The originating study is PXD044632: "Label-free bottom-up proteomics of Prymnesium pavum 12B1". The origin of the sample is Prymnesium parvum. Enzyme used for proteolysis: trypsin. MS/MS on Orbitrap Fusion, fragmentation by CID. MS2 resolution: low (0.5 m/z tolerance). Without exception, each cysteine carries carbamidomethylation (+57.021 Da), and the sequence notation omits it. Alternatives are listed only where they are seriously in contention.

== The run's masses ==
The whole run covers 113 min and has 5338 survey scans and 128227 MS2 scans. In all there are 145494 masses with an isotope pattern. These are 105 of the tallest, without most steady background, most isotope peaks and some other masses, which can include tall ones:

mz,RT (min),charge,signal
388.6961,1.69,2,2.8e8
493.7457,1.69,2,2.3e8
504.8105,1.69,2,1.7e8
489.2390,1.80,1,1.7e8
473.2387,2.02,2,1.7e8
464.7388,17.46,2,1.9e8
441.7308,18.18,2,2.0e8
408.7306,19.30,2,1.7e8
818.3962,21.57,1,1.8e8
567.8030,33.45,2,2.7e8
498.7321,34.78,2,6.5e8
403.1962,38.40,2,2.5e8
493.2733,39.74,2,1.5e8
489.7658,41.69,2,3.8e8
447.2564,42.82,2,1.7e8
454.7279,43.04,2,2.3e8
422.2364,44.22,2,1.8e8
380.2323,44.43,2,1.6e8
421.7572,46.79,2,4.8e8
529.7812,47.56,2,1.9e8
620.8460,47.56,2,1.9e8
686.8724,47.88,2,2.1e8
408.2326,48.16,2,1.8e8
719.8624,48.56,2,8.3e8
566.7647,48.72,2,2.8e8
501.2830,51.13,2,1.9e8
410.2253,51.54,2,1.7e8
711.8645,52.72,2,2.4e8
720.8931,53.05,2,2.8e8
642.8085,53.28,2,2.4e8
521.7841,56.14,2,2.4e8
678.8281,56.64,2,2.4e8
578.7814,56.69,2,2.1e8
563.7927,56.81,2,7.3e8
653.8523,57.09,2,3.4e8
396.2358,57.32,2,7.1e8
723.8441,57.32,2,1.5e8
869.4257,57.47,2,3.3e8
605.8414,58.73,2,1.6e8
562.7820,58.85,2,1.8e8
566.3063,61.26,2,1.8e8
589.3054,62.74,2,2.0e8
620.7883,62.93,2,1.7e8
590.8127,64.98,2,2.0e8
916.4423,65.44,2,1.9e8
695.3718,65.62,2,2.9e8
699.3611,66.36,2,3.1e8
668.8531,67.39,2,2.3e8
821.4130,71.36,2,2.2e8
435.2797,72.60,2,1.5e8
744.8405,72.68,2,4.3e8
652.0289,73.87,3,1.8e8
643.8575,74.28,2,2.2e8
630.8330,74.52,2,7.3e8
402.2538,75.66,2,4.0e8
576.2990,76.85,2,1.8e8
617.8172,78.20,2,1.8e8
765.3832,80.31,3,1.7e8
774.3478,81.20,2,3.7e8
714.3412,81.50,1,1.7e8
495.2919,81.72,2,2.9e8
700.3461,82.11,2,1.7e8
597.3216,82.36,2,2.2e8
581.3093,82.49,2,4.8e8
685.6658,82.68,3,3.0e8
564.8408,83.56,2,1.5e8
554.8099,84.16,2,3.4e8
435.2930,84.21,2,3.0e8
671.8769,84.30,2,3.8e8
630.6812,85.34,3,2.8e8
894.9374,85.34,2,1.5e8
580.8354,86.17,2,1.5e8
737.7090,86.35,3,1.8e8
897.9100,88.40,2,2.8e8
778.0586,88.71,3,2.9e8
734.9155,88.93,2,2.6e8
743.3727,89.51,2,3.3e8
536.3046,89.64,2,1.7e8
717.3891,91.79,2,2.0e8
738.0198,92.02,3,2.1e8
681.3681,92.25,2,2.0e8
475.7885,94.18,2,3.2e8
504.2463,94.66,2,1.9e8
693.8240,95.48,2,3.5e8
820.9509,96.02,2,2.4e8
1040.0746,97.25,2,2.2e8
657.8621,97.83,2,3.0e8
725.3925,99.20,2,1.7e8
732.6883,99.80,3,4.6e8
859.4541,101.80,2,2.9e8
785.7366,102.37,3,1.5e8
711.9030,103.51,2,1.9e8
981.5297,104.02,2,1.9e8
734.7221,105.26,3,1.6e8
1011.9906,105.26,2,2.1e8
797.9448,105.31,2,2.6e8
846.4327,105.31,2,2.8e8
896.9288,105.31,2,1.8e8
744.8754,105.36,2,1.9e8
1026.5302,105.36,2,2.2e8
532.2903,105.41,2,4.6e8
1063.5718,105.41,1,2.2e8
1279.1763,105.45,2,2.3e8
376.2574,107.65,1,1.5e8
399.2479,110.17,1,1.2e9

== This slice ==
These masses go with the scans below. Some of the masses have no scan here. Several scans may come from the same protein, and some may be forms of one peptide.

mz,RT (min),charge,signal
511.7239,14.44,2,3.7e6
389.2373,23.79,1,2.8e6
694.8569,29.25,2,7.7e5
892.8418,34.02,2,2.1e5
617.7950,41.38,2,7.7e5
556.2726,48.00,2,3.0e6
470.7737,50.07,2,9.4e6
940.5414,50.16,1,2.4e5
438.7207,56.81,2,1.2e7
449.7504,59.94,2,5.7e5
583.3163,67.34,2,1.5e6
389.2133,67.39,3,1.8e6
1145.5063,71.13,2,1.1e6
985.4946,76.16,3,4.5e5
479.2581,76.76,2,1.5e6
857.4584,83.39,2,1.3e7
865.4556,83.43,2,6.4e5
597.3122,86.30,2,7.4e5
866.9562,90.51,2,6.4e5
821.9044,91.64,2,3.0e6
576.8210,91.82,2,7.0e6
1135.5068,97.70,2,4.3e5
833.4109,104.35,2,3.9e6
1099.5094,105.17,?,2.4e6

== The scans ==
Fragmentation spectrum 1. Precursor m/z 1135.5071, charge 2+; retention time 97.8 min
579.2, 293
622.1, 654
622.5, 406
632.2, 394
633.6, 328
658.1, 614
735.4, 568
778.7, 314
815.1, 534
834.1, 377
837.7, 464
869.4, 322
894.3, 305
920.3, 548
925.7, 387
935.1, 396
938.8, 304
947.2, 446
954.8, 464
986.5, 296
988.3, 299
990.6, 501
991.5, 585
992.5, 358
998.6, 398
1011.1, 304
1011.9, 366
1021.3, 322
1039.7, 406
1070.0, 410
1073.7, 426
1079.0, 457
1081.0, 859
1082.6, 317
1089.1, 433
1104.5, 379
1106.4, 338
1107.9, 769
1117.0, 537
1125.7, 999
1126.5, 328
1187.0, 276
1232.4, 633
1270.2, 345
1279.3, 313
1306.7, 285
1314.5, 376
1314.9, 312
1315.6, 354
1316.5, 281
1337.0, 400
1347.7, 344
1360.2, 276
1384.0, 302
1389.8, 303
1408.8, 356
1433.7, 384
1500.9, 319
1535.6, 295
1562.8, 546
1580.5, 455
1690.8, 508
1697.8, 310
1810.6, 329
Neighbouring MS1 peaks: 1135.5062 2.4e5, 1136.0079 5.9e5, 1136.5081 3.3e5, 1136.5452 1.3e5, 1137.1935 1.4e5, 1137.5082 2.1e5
Fragment ions: y5 (622.1); y9 (991.5); y6 (735.4); y8 (920.3); y14 (1562.8); y16 (1690.8); y10 (1104.5); y9 isotope (992.5); y12 (1347.7); y19++ (988.3); b15 (1535.6)
Best hit: YMGLDGAQSDQLANAITDCAR (confidence 0.99)
Protein: Uncharacterized protein (AB1Y20_010262, A0AB34K8E2)

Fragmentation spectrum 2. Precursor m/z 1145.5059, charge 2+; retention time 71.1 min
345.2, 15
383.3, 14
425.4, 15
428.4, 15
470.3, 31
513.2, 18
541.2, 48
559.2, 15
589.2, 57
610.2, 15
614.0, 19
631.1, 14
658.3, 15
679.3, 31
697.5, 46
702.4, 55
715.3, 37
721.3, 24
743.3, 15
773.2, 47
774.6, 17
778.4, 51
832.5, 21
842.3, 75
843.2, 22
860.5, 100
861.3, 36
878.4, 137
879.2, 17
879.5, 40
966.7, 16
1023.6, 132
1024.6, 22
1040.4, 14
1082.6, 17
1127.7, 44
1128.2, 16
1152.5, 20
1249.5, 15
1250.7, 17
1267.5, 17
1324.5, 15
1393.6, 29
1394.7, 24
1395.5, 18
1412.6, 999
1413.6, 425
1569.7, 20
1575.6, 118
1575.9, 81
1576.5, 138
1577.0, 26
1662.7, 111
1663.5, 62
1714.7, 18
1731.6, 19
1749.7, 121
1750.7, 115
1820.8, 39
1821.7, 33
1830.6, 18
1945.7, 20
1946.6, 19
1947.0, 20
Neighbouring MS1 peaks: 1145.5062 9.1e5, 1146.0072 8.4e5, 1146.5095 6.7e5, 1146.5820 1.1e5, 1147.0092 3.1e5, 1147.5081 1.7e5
Fragment ions: y13 (1412.6); y13 isotope (1413.6); b9 (878.4); y10 (1023.6); y16 (1749.7); y14 (1575.6); y16 isotope (1750.7); y15 (1662.7); b9-H2O (860.5); y7 (778.4); b6 (541.2); b8-H2O (697.5); y17 (1820.8); b8 (715.3); y17 isotope (1821.7); b5 (470.3); b14-H2O (1393.6); y6 (721.3); y10 isotope (1024.6); b16 (1569.7)
Best hit: AGEVLASSYPYEGSTGTCDPTK (confidence 0.99)
Protein: Uncharacterized protein (AB1Y20_023133, A0AB34JD76)

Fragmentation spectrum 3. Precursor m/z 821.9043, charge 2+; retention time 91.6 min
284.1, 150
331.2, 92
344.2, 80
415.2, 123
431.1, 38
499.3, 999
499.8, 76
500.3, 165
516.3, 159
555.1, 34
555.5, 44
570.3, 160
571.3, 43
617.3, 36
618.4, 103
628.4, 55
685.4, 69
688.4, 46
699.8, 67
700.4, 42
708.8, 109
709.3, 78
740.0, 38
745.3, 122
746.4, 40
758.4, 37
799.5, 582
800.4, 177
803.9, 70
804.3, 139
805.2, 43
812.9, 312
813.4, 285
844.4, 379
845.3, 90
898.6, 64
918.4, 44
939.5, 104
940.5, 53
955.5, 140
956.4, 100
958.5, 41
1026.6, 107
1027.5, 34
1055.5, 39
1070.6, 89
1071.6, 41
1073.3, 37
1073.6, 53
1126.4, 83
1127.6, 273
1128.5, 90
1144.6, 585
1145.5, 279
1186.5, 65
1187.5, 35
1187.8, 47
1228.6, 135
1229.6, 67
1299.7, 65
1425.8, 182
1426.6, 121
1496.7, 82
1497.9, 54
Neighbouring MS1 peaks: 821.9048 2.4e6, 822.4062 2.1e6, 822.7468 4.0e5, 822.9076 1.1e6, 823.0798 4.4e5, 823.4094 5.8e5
Fragment ions: precursor-H2O++ (812.9); y8 (1026.6); y7 (939.5); b3 (344.2); y11++ (699.8); y10 (1299.7); y9 (1186.5); y7 isotope (940.5); y3 (431.1); b5 (617.3); y9 isotope (1187.5); y8 isotope (1027.5)
Best hit: MLVLCSPTFYQQR (confidence 0.90)
Protein: Uncharacterized protein (AB1Y20_010262, A0AB34K8E2)

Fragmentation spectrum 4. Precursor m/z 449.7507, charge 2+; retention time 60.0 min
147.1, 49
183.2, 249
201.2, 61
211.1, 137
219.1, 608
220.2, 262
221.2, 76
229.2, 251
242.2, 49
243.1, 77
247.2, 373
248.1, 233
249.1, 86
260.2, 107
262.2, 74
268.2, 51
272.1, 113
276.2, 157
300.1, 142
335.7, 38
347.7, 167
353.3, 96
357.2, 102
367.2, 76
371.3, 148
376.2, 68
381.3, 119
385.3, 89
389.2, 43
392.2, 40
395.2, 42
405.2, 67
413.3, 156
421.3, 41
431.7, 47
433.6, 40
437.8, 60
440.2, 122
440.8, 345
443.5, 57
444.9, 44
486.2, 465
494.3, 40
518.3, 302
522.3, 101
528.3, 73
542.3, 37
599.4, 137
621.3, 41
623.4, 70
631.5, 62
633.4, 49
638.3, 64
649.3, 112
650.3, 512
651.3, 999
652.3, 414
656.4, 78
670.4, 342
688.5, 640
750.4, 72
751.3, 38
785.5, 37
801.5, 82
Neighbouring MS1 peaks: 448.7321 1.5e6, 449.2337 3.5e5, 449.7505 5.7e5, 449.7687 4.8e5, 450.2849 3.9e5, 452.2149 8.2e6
Fragment ions: y4 (486.2); precursor-H2O++ (440.8); y6 (670.4); b2 (229.2); b4 (413.3); y3 (371.3); b3 (300.1); b2-H2O (211.1); y5 (599.4); a3 or y2 (272.1); y3-H2O (353.3); a4 (385.3); b5 (528.3); a2 (201.2); b4-H2O (395.2); y6++ (335.7); y7 (785.5)
Best hit: LDALDVPR (confidence 0.99)
Protein: Geranylgeranyl transferase type-2 subunit beta (AB1Y20_009100, A0AB34K0N0)

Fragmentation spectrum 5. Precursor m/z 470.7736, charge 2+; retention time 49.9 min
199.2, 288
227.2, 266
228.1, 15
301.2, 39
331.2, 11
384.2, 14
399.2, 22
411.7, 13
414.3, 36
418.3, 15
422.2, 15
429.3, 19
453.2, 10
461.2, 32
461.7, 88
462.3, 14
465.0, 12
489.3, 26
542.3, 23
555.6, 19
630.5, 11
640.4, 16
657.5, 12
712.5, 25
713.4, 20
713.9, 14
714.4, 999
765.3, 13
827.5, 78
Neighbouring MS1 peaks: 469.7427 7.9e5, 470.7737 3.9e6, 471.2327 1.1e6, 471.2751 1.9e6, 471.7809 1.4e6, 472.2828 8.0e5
Fragment ions: y7 (714.4); a2 (199.2); b2 (227.2); precursor-H2O++ (461.7); y8 (827.5); y3 (301.2); y8++ (414.3); y5 (542.3); b4 (399.2)
Best hit: ILGDIQGPK (confidence 0.99)
Protein: Pyruvate kinase (AB1Y20_019140, A0AB34JQV2)

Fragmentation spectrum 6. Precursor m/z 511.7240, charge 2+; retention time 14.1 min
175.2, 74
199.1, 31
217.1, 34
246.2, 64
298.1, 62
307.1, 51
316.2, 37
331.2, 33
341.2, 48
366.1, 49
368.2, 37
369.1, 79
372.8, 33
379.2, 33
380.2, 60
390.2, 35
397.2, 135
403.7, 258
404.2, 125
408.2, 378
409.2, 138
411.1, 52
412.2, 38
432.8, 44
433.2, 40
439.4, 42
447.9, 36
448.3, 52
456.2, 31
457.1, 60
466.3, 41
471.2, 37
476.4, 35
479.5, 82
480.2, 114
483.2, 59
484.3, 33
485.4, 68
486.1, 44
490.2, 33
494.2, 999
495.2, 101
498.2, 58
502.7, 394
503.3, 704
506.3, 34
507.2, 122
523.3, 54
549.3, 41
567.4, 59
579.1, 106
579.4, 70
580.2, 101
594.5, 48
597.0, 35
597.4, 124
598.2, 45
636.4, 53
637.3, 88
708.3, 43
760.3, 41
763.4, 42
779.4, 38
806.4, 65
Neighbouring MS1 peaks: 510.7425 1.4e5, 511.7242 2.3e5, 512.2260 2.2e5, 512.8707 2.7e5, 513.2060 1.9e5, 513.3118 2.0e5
Fragment ions: precursor-H2O++ (502.7); y3 (408.2); y7++ (403.7); y3 isotope (409.2); b6-H2O (597.4); y4 (507.2); y7 (806.4); b5-H2O (498.2); b4-H2O (411.1); y2 (307.1); y3-H2O (390.2); b2 (217.1); y4-NH3 (490.2); b2-H2O (199.1)
Best hit: ESPDSVTCK (confidence 0.99)
Protein: Pyruvate kinase (AB1Y20_019140, A0AB34JQV2)

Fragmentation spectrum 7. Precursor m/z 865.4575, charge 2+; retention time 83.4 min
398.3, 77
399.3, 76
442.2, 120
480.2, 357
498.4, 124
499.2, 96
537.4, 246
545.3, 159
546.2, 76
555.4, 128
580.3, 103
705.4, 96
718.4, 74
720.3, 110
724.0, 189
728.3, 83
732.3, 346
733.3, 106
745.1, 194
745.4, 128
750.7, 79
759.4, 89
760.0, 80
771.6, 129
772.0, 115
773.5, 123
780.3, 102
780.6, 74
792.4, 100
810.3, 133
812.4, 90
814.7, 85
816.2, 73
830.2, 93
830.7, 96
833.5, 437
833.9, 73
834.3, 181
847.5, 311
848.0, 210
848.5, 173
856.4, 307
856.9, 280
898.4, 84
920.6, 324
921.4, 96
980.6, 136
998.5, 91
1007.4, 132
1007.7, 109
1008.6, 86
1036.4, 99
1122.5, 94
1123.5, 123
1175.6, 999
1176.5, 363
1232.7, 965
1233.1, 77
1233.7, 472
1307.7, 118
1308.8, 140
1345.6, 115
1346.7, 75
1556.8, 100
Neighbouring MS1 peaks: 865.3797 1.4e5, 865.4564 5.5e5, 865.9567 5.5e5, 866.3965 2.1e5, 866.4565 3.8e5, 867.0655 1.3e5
Fragment ions: y11 (1175.6); y12 (1232.7); y7 (833.5); y11 isotope (1176.5); b5-H2O (480.2); y6 (732.3); y8 (920.6); precursor-H2O++ (856.4); b6-H2O (537.4); y14++ (724.0); b11-H2O (980.6); b9 (810.3); y9 (1007.4); b6 (555.4); b5 (498.4); y13 (1345.6); y6 isotope (733.3); b9-H2O (792.4); y8 isotope (921.4); b8-H2O (705.4); b11 (998.5); y15++ (759.4); y15-H2O++ (750.7); y13 isotope (1346.7)
Best hit: IVATLGPASSTPEM(ox)LAR (confidence 0.99)
Protein: Pyruvate kinase (AB1Y20_019140, A0AB34JQV2)

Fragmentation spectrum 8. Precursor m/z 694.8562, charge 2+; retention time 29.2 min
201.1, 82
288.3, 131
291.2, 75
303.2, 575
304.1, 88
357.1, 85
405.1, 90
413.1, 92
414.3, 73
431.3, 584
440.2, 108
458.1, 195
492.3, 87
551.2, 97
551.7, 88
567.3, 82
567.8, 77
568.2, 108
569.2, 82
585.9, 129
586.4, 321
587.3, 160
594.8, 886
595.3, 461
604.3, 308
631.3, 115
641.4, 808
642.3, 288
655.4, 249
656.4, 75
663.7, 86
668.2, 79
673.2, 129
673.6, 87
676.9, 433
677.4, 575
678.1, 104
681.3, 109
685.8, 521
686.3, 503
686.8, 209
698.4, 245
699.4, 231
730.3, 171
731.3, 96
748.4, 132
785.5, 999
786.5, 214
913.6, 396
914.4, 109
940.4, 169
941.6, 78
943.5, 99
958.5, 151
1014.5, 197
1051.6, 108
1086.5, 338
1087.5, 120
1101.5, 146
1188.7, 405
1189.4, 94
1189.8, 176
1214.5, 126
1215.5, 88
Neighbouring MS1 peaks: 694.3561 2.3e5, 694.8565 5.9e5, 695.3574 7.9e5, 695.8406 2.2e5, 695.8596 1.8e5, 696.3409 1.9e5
Fragment ions: y7 (785.5); y11++ (594.8); y5 (641.4); y3 (431.3); y2 (303.2); precursor-H2O++ (685.8); y11 (1188.7); y8 (913.6); b11 (1086.5); b6 (604.3); y5 isotope (642.3); y6 (698.4); y7 isotope (786.5); y9 (1014.5); b5-H2O (458.1); b8-H2O (730.3); b10-H2O (940.4); b10 (958.5); y10 (1101.5); b8 (748.4); b3 (288.3); b12 (1214.5); b11 isotope (1087.5); y8 isotope (914.4); y10++ (551.2); y3-H2O (413.1); b12 isotope (1215.5); b4-H2O (357.1); b2 (201.1)
Best hit: TVSSTQSGPLQQR (confidence 0.99)
Protein: Uncharacterized protein (AB1Y20_010262, A0AB34K8E2)

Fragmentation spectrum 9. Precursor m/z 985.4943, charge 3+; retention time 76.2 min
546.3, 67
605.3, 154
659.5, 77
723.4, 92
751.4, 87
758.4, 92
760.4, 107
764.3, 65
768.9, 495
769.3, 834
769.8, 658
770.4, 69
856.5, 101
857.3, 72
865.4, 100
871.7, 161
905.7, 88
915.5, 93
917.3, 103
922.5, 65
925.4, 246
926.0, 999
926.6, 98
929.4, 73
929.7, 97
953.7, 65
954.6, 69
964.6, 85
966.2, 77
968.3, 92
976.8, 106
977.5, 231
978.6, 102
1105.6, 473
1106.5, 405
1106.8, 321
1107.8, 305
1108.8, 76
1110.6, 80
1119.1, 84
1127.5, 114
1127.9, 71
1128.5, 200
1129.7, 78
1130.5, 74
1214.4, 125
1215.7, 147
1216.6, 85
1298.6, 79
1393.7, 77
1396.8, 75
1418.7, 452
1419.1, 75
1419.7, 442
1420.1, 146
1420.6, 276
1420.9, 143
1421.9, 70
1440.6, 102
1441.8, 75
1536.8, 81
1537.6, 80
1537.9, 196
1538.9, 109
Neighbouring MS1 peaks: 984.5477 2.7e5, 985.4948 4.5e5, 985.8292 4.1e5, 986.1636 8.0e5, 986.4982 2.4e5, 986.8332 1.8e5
Fragment ions: y15++ (769.3); b11 (1105.6); b14 (1418.7); b11 isotope (1106.5); y18++ (925.4); b10 (977.5); y5 (605.3); y11 (1214.4); y10 (1127.5); b10 isotope (978.6); a8 (723.4); b15++ (758.4); b19-H2O++ (905.7); b8 (751.4); y15 (1536.8); y8 (929.4)
Best hit: TLHAAGEALLQPSEPPGASPTPQVAETER (confidence 0.90)
Protein: Uncharacterized protein (AB1Y20_010262, A0AB34K8E2)

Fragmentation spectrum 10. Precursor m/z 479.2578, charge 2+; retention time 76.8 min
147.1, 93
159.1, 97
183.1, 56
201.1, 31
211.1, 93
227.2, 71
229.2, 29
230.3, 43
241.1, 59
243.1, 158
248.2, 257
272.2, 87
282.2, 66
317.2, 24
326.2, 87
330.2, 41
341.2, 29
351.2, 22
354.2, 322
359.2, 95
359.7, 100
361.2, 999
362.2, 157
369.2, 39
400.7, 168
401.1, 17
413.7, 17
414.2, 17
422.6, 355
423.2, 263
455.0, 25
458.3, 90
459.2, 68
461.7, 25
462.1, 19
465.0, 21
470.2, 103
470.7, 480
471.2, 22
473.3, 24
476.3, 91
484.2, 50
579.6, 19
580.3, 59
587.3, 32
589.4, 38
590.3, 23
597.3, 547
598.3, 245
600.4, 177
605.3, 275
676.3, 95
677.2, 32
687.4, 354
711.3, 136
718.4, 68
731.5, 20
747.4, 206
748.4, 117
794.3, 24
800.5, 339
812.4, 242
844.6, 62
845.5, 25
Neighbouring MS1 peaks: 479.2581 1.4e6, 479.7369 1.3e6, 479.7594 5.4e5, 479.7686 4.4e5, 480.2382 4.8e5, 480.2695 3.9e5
Fragment ions: y2 (361.2); b6 (597.3); precursor-H2O++ (470.7); y7++ (422.6); b6 isotope (598.3); y6 (747.4); y2 isotope (362.2); y6 isotope (748.4); imm(W) (159.1); y5 (676.3); b2 (211.1); y3 (476.3); y3-H2O (458.3); b3 (282.2); y7 (844.6); a2 (183.1); b4 (369.2); y4 (589.4); y5 isotope (677.2); a4 (341.2); y7 isotope (845.5); b4-H2O (351.2)
Best hit: LPASLDWR (confidence 0.99)
Protein: Uncharacterized protein (AB1Y20_023133, A0AB34JD76)

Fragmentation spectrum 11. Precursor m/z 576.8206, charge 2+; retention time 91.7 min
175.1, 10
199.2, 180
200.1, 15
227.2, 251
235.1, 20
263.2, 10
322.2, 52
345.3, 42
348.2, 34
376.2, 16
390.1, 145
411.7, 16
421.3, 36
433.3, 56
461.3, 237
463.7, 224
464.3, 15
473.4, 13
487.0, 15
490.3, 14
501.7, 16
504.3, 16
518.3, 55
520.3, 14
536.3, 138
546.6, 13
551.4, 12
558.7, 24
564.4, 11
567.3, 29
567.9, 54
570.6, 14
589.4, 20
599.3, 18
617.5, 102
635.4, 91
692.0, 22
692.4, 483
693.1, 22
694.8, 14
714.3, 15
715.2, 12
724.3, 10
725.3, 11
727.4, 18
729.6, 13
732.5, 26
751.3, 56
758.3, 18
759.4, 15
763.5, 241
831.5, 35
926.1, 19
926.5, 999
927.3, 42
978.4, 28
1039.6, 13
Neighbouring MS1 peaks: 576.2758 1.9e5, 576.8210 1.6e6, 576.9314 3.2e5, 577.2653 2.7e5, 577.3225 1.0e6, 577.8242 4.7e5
Fragment ions: y8 (926.5); y6 (692.4); b2 (227.2); y7 (763.5); b4 (461.3); y8++ (463.7); a2 (199.2); b3 (390.1); y4 (536.3); b6 (617.5); y5 (635.4); a4 (433.3); precursor-H2O++ (567.9); y2 (322.2); y3 (421.3); b8 (831.5); b9 (978.4); b7 (732.5); a6 (589.4)
Best hit: LIYAGVDVFR (confidence 0.99)
Protein: Pyruvate kinase (AB1Y20_019140, A0AB34JQV2)

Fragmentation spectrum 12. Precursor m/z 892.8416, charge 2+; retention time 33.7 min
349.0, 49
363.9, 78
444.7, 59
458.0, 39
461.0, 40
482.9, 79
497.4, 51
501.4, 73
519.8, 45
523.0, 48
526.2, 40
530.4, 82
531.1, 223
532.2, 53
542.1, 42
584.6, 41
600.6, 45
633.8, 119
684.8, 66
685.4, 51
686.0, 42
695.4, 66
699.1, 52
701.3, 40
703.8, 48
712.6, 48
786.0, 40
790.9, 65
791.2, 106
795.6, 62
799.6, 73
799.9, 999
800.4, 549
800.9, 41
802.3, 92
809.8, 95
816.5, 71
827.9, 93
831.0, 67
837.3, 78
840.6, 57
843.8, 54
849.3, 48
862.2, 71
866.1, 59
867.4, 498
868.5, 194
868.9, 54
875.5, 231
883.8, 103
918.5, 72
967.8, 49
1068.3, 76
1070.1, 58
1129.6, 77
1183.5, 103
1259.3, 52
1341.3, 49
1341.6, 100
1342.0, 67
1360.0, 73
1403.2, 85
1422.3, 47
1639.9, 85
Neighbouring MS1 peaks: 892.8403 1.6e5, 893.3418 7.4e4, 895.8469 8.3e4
Fragment ions: y15++ (799.9); y8 (867.4); y8 isotope (868.5); y12-H2O++ (633.8); y11 (1183.5); precursor-H2O++ (883.8); y13 (1341.6); y10 (1068.3); b5 (501.4); b9 (918.5); y6-H2O (695.4); b7-H2O (699.1); y8-H2O (849.3)
Best hit: GEPCGTDSNPGEGYGCK (confidence 0.99)
Protein: Uncharacterized protein (AB1Y20_023133, A0AB34JD76)

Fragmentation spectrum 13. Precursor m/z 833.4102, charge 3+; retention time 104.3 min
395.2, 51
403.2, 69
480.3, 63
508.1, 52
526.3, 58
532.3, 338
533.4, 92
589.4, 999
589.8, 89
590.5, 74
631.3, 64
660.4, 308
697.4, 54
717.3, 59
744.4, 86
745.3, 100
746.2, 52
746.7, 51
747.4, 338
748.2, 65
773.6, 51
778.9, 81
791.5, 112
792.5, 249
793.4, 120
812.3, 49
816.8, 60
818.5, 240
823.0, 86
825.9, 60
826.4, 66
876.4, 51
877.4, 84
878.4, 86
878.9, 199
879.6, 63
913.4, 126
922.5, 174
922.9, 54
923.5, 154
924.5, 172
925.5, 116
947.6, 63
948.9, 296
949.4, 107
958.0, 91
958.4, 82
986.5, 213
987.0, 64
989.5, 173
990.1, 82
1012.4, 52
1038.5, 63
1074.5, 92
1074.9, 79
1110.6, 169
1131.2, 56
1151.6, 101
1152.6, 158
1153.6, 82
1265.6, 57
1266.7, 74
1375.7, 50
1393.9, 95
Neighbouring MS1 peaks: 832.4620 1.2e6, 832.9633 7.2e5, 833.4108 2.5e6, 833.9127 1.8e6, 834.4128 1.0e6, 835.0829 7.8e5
Fragment ions: none made
Best hit: no confident match

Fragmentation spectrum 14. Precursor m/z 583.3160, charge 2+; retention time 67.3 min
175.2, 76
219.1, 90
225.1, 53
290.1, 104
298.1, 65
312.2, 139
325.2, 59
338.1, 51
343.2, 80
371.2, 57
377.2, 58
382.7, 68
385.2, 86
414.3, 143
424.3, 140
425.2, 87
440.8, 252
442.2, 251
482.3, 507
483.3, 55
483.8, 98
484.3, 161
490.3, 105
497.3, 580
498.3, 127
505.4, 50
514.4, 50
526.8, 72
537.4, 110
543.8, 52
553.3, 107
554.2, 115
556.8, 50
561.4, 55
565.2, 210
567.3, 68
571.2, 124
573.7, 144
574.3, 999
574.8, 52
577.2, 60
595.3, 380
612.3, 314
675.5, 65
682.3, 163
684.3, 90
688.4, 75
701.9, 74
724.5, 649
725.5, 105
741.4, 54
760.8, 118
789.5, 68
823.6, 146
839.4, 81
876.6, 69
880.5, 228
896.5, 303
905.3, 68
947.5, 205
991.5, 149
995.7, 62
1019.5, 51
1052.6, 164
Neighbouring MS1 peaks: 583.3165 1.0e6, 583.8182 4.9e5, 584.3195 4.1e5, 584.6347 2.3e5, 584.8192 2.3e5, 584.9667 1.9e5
Fragment ions: precursor-H2O++ (574.3); y6 (724.5); y9++ (497.3); y4 (482.3); y5 (595.3); y8++ (440.8); b5 (442.2); y8 (880.5); b10 (991.5); y7 (823.6); a5 (414.3); y2 (312.2); b6 (571.2); b6-H2O (553.3); y6 isotope (725.5); b7 (684.3); y3 (425.2); b4 (343.2); y1 (175.2); y5++ (298.1); b4-H2O (325.2); y4 isotope (483.3); b8 (741.4)
Best hit: GDLGVELGLHR (confidence 0.99)
Protein: Pyruvate kinase (AB1Y20_019140, A0AB34JQV2)

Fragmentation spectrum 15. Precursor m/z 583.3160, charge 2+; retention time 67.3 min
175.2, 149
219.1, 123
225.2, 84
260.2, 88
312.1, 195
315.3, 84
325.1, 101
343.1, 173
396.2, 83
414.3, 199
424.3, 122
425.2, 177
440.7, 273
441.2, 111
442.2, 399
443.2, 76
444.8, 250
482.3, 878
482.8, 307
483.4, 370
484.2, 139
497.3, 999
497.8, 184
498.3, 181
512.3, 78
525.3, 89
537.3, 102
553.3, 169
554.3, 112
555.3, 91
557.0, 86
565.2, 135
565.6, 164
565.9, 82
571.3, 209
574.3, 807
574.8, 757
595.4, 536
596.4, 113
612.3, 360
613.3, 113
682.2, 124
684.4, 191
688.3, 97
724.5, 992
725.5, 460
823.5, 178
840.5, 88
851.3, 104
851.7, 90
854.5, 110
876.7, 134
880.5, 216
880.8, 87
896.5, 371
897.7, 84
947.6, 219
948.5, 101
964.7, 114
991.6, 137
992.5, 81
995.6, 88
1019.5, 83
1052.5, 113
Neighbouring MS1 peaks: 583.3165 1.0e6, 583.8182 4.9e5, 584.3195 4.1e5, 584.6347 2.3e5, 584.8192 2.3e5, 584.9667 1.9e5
Same precursor as scan 14 and at about the same time. The peaks in common include that scan's y2, y3, y4, y5, y6, y7, y8 and y9++.
Fragment ions: y9++ (497.3); y6 (724.5); y4 (482.3); precursor-H2O++ (574.3); y5 (595.4); y6 isotope (725.5); b5 (442.2); y8 (880.5); b6 (571.3); a5 (414.3); y2 (312.1); b7 (684.4); y7 (823.5); y3 (425.2); b4 (343.1); b6-H2O (553.3); y1 (175.2); b10 (991.6); b5-H2O (424.3); y5 isotope (596.4); b9 (854.5); b4-H2O (325.1); a4 (315.3); b10 isotope (992.5); b5 isotope (443.2)
Best hit: GDLGVELGLHR (confidence 0.99)
Protein: Pyruvate kinase (AB1Y20_019140, A0AB34JQV2)

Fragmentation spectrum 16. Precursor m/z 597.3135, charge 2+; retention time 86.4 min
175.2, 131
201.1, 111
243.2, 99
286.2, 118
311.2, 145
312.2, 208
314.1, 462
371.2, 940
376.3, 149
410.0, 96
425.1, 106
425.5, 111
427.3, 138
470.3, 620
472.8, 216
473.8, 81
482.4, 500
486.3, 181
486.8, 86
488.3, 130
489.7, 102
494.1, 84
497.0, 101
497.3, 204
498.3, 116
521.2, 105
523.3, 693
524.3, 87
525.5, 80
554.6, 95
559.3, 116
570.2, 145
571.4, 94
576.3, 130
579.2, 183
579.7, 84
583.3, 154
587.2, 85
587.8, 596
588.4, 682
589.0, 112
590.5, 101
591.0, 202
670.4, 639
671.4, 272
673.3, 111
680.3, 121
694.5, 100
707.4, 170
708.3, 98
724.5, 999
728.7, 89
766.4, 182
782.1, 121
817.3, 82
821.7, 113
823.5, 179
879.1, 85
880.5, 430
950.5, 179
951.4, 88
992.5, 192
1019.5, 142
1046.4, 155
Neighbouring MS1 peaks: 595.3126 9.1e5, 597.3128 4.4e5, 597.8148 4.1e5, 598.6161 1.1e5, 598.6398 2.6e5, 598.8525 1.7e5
Relative to scan 14, this peptide measures about 27.99 Da heavier. Recurring here: scan 14's y1, y2, y4, y6, y7, y8 and y9++. Moved by the same mass: that scan's b4 to 371.2, b5 to 470.3, b10 to 1019.5.
Fragment ions: y6 (724.5); b4 (371.2); precursor-H2O++ (588.4); b5 (470.3); y4 (482.4); b3 (314.1); y8 (880.5); y2 (312.2); y9++ (497.3); y7 (823.5); y6-NH3 (707.4); b10 (1019.5); y1 (175.2); a3 (286.2); b2 (201.1); y6-NH3 isotope (708.3)
Best hit: (fo)-GDLGVELGLHR (confidence 0.90)
Protein: Pyruvate kinase (AB1Y20_019140, A0AB34JQV2)

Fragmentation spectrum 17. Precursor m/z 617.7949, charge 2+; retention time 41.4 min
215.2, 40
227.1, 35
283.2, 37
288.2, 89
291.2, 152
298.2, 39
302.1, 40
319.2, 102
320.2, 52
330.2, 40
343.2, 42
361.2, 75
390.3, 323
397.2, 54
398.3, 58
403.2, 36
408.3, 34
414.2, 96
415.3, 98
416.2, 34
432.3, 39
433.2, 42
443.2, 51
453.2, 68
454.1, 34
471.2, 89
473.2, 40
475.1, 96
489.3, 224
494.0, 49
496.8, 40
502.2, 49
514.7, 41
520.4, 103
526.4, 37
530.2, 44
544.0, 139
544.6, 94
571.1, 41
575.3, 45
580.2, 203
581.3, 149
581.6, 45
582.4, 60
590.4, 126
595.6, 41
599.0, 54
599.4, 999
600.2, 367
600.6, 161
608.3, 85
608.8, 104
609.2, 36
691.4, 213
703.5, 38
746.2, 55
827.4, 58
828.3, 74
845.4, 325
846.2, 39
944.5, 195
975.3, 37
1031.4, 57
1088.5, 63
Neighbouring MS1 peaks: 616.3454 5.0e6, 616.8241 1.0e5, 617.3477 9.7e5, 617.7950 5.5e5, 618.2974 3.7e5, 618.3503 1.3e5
Fragment ions: b9 (845.4); y5 (390.3); y6 (489.3); y8 (691.4); b10 (944.5); y4 (291.2); y7 (590.4); precursor-H2O++ (608.8); y6-H2O (471.2); b12 (1088.5); b9-H2O (827.4); b4-H2O (398.3); b11 (1031.4); b8 (746.2); b5 (473.2); b6-H2O (526.4); b4 (416.2)
Best hit: TANEGATTVVSGAG (confidence 0.99)
Protein: Uncharacterized protein (AB1Y20_010262, A0AB34K8E2)

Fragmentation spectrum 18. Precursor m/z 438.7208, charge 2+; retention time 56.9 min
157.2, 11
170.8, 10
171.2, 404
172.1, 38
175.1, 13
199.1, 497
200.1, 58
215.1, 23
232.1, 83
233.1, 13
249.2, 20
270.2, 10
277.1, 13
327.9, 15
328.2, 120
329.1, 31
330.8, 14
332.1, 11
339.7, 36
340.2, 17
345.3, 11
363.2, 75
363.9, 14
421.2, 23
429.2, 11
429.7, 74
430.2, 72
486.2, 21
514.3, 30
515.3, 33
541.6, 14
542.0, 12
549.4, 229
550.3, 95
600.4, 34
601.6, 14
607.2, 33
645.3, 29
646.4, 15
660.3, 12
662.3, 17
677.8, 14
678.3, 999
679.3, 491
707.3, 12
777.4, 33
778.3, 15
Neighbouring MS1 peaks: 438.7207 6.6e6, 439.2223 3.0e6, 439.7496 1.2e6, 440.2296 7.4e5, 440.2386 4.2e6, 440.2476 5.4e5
Fragment ions: y5 (678.3); b2 (199.1); y5 isotope (679.3); a2 (171.2); y4 (549.4); b3 (328.2); y4 isotope (550.3); y2 (232.1); y3 (363.2); precursor-H2O++ (429.7); y5++ (339.7); y6 (777.4); b4 (514.3); b5 (645.3); y2-NH3 (215.1); a4 (486.2); y6 isotope (778.3); b5 isotope (646.4)
Best hit: VVEWMGR (confidence 0.99)
Protein: Pyruvate kinase (AB1Y20_019140, A0AB34JQV2)

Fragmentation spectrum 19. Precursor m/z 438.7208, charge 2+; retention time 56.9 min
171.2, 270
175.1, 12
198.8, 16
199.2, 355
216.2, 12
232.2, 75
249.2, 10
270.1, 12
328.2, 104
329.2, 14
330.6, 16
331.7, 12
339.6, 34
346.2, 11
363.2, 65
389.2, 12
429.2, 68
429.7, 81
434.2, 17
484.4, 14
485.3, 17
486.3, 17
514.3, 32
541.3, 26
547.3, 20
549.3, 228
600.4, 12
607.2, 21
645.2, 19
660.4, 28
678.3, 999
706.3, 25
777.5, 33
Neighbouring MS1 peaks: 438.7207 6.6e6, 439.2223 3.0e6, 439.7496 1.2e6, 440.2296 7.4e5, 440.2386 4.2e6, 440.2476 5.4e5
Same precursor as scan 18 and at about the same time. Shared peaks include that scan's b3, b4, y2, y3, y4, y5, y5++ and y6.
Fragment ions: y5 (678.3); b2 (199.2); a2 (171.2); y4 (549.3); b3 (328.2); precursor-H2O++ (429.7); y2 (232.2); y3 (363.2); y5++ (339.6); y6 (777.5); b4 (514.3); y5-H2O (660.4); y1 (175.1)
Best hit: VVEWMGR (confidence 0.99)
Protein: Pyruvate kinase (AB1Y20_019140, A0AB34JQV2)

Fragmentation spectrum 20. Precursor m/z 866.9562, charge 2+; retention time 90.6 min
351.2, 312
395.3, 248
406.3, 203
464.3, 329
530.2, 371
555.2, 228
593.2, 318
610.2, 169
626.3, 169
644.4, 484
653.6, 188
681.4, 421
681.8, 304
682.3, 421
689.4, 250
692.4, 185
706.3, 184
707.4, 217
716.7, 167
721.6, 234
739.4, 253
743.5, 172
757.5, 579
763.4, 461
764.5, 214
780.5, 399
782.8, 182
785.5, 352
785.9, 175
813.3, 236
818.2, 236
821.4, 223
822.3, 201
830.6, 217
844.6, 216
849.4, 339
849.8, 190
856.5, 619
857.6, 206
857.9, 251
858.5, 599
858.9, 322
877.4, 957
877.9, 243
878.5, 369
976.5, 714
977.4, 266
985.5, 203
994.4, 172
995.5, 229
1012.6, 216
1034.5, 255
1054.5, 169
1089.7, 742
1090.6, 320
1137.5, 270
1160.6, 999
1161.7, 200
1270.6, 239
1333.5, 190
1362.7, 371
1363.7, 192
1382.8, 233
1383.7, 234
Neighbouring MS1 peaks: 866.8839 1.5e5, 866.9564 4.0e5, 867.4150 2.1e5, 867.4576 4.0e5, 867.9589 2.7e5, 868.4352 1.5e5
Fragment ions: y11 (1160.6); y8 (877.4); y10 (1089.7); y9 (976.5); b8 (856.5); b7 (757.5); b6 (644.4); y7 (763.4); y4 (464.3); y10 isotope (1090.6); y5 (593.2); y3 (351.2); y9 isotope (977.4); b7-H2O (739.4); precursor-H2O++ (857.9); y6-NH3 (689.4); b13 (1382.8); b5-H2O (555.2); y7 isotope (764.5); b8 isotope (857.6); y11 isotope (1161.7); y6 (706.3); b6-H2O (626.3)
Best hit: TTEQIALVNGLEIGM(ox)K (confidence 0.99)
Protein: Pyruvate kinase (AB1Y20_019140, A0AB34JQV2)

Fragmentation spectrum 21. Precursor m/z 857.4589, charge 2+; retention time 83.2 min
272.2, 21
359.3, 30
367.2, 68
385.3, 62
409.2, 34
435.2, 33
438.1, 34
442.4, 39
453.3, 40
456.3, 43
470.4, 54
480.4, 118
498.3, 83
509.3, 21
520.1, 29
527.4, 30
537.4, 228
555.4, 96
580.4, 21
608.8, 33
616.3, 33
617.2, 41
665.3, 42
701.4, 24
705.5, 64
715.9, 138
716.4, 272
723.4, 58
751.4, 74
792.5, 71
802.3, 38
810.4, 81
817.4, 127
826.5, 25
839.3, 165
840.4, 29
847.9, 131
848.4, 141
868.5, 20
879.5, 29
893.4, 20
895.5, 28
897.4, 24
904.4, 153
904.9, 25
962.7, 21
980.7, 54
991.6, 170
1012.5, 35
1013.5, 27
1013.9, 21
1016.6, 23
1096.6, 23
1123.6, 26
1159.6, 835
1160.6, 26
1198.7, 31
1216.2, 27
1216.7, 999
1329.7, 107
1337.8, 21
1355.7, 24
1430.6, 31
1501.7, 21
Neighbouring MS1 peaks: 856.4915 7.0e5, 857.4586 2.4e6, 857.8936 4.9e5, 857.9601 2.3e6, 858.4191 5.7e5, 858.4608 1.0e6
Compared with scan 7, this peptide measures about 16.00 Da lighter. Recurring here: that scan's b5, b6 and b9. Moved by the same mass: scan 7's y6 to 716.4, y7 to 817.4, y8 to 904.4, y9 to 991.6, y11 to 1159.6.
Fragment ions: y12 (1216.7); y11 (1159.6); y6 (716.4); b6-H2O (537.4); y9 (991.6); y8 (904.4); precursor-H2O++ (848.4); y14++ (715.9); y7 (817.4); b5-H2O (480.4); y13 (1329.7); b6 (555.4); b5 (498.3); b9 (810.4); b9-H2O (792.5); b4-H2O (367.2); b8-H2O (705.5); b4 (385.3); b8 (723.4); b11-H2O (980.7); a5 (470.4); y12++ (608.8); y12-H2O (1198.7); y3 (359.3); a6 (527.4); b10-H2O (879.5); y11 isotope (1160.6); b10 (897.4); b14 (1355.7); b14-H2O (1337.8); y11++ (580.4)
Best hit: IVATLGPASSTPEMLAR (confidence 0.99)
Protein: Pyruvate kinase (AB1Y20_019140, A0AB34JQV2)

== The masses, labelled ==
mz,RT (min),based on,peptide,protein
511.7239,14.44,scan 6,ESPDSVTCK,Pyruvate kinase (A0AB34JQV2)
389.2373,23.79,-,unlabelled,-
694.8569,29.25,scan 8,TVSSTQSGPLQQR,Uncharacterized protein (A0AB34K8E2)
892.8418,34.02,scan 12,GEPCGTDSNPGEGYGCK,Uncharacterized protein (A0AB34JD76)
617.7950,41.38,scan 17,TANEGATTVVSGAG,Uncharacterized protein (A0AB34K8E2)
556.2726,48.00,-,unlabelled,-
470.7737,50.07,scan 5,ILGDIQGPK,Pyruvate kinase (A0AB34JQV2)
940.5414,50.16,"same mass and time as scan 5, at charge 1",ILGDIQGPK,Pyruvate kinase (A0AB34JQV2)
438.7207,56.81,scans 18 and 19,VVEWMGR,Pyruvate kinase (A0AB34JQV2)
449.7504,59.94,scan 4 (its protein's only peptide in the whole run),LDALDVPR,Geranylgeranyl transferase type-2 subunit beta (A0AB34K0N0) (rests on one peptide)
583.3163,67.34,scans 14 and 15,GDLGVELGLHR,Pyruvate kinase (A0AB34JQV2)
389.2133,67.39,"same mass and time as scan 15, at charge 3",GDLGVELGLHR,Pyruvate kinase (A0AB34JQV2)
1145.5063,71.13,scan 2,AGEVLASSYPYEGSTGTCDPTK,Uncharacterized protein (A0AB34JD76)
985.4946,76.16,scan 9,TLHAAGEALLQPSEPPGASPTPQVAETER,Uncharacterized protein (A0AB34K8E2)
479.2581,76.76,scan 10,LPASLDWR,Uncharacterized protein (A0AB34JD76)
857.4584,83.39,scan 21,IVATLGPASSTPEMLAR,Pyruvate kinase (A0AB34JQV2)
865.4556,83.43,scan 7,IVATLGPASSTPEM(ox)LAR,Pyruvate kinase (A0AB34JQV2)
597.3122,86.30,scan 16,(fo)-GDLGVELGLHR,Pyruvate kinase (A0AB34JQV2)
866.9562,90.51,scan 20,TTEQIALVNGLEIGM(ox)K,Pyruvate kinase (A0AB34JQV2)
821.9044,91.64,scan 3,MLVLCSPTFYQQR,Uncharacterized protein (A0AB34K8E2)
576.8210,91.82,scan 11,LIYAGVDVFR,Pyruvate kinase (A0AB34JQV2)
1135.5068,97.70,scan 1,YMGLDGAQSDQLANAITDCAR,Uncharacterized protein (A0AB34K8E2)
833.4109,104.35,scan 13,unlabelled,-
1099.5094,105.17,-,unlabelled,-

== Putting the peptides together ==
- Scans 1, 3, 8, 9 and 17: 5 peptides of Uncharacterized protein (AB1Y20_010262, A0AB34K8E2). These scans cover residues 177-205, 318-330, 399-411, 490-510 and 637-650 of its 650 residues.
- Scans 2, 10 and 12: 3 peptides of Uncharacterized protein (AB1Y20_023133, A0AB34JD76). These scans cover residues 118-125, 201-222 and 329-345 of its 372 residues.
- Scans 5, 6, 7, 11, 14, 15, 16, 18, 19, 20 and 21: 7 peptides of Pyruvate kinase (AB1Y20_019140, A0AB34JQV2). These scans cover residues 71-97, 128-136, 178-193, 209-217, 320-330 and 399-405 of its 421 residues.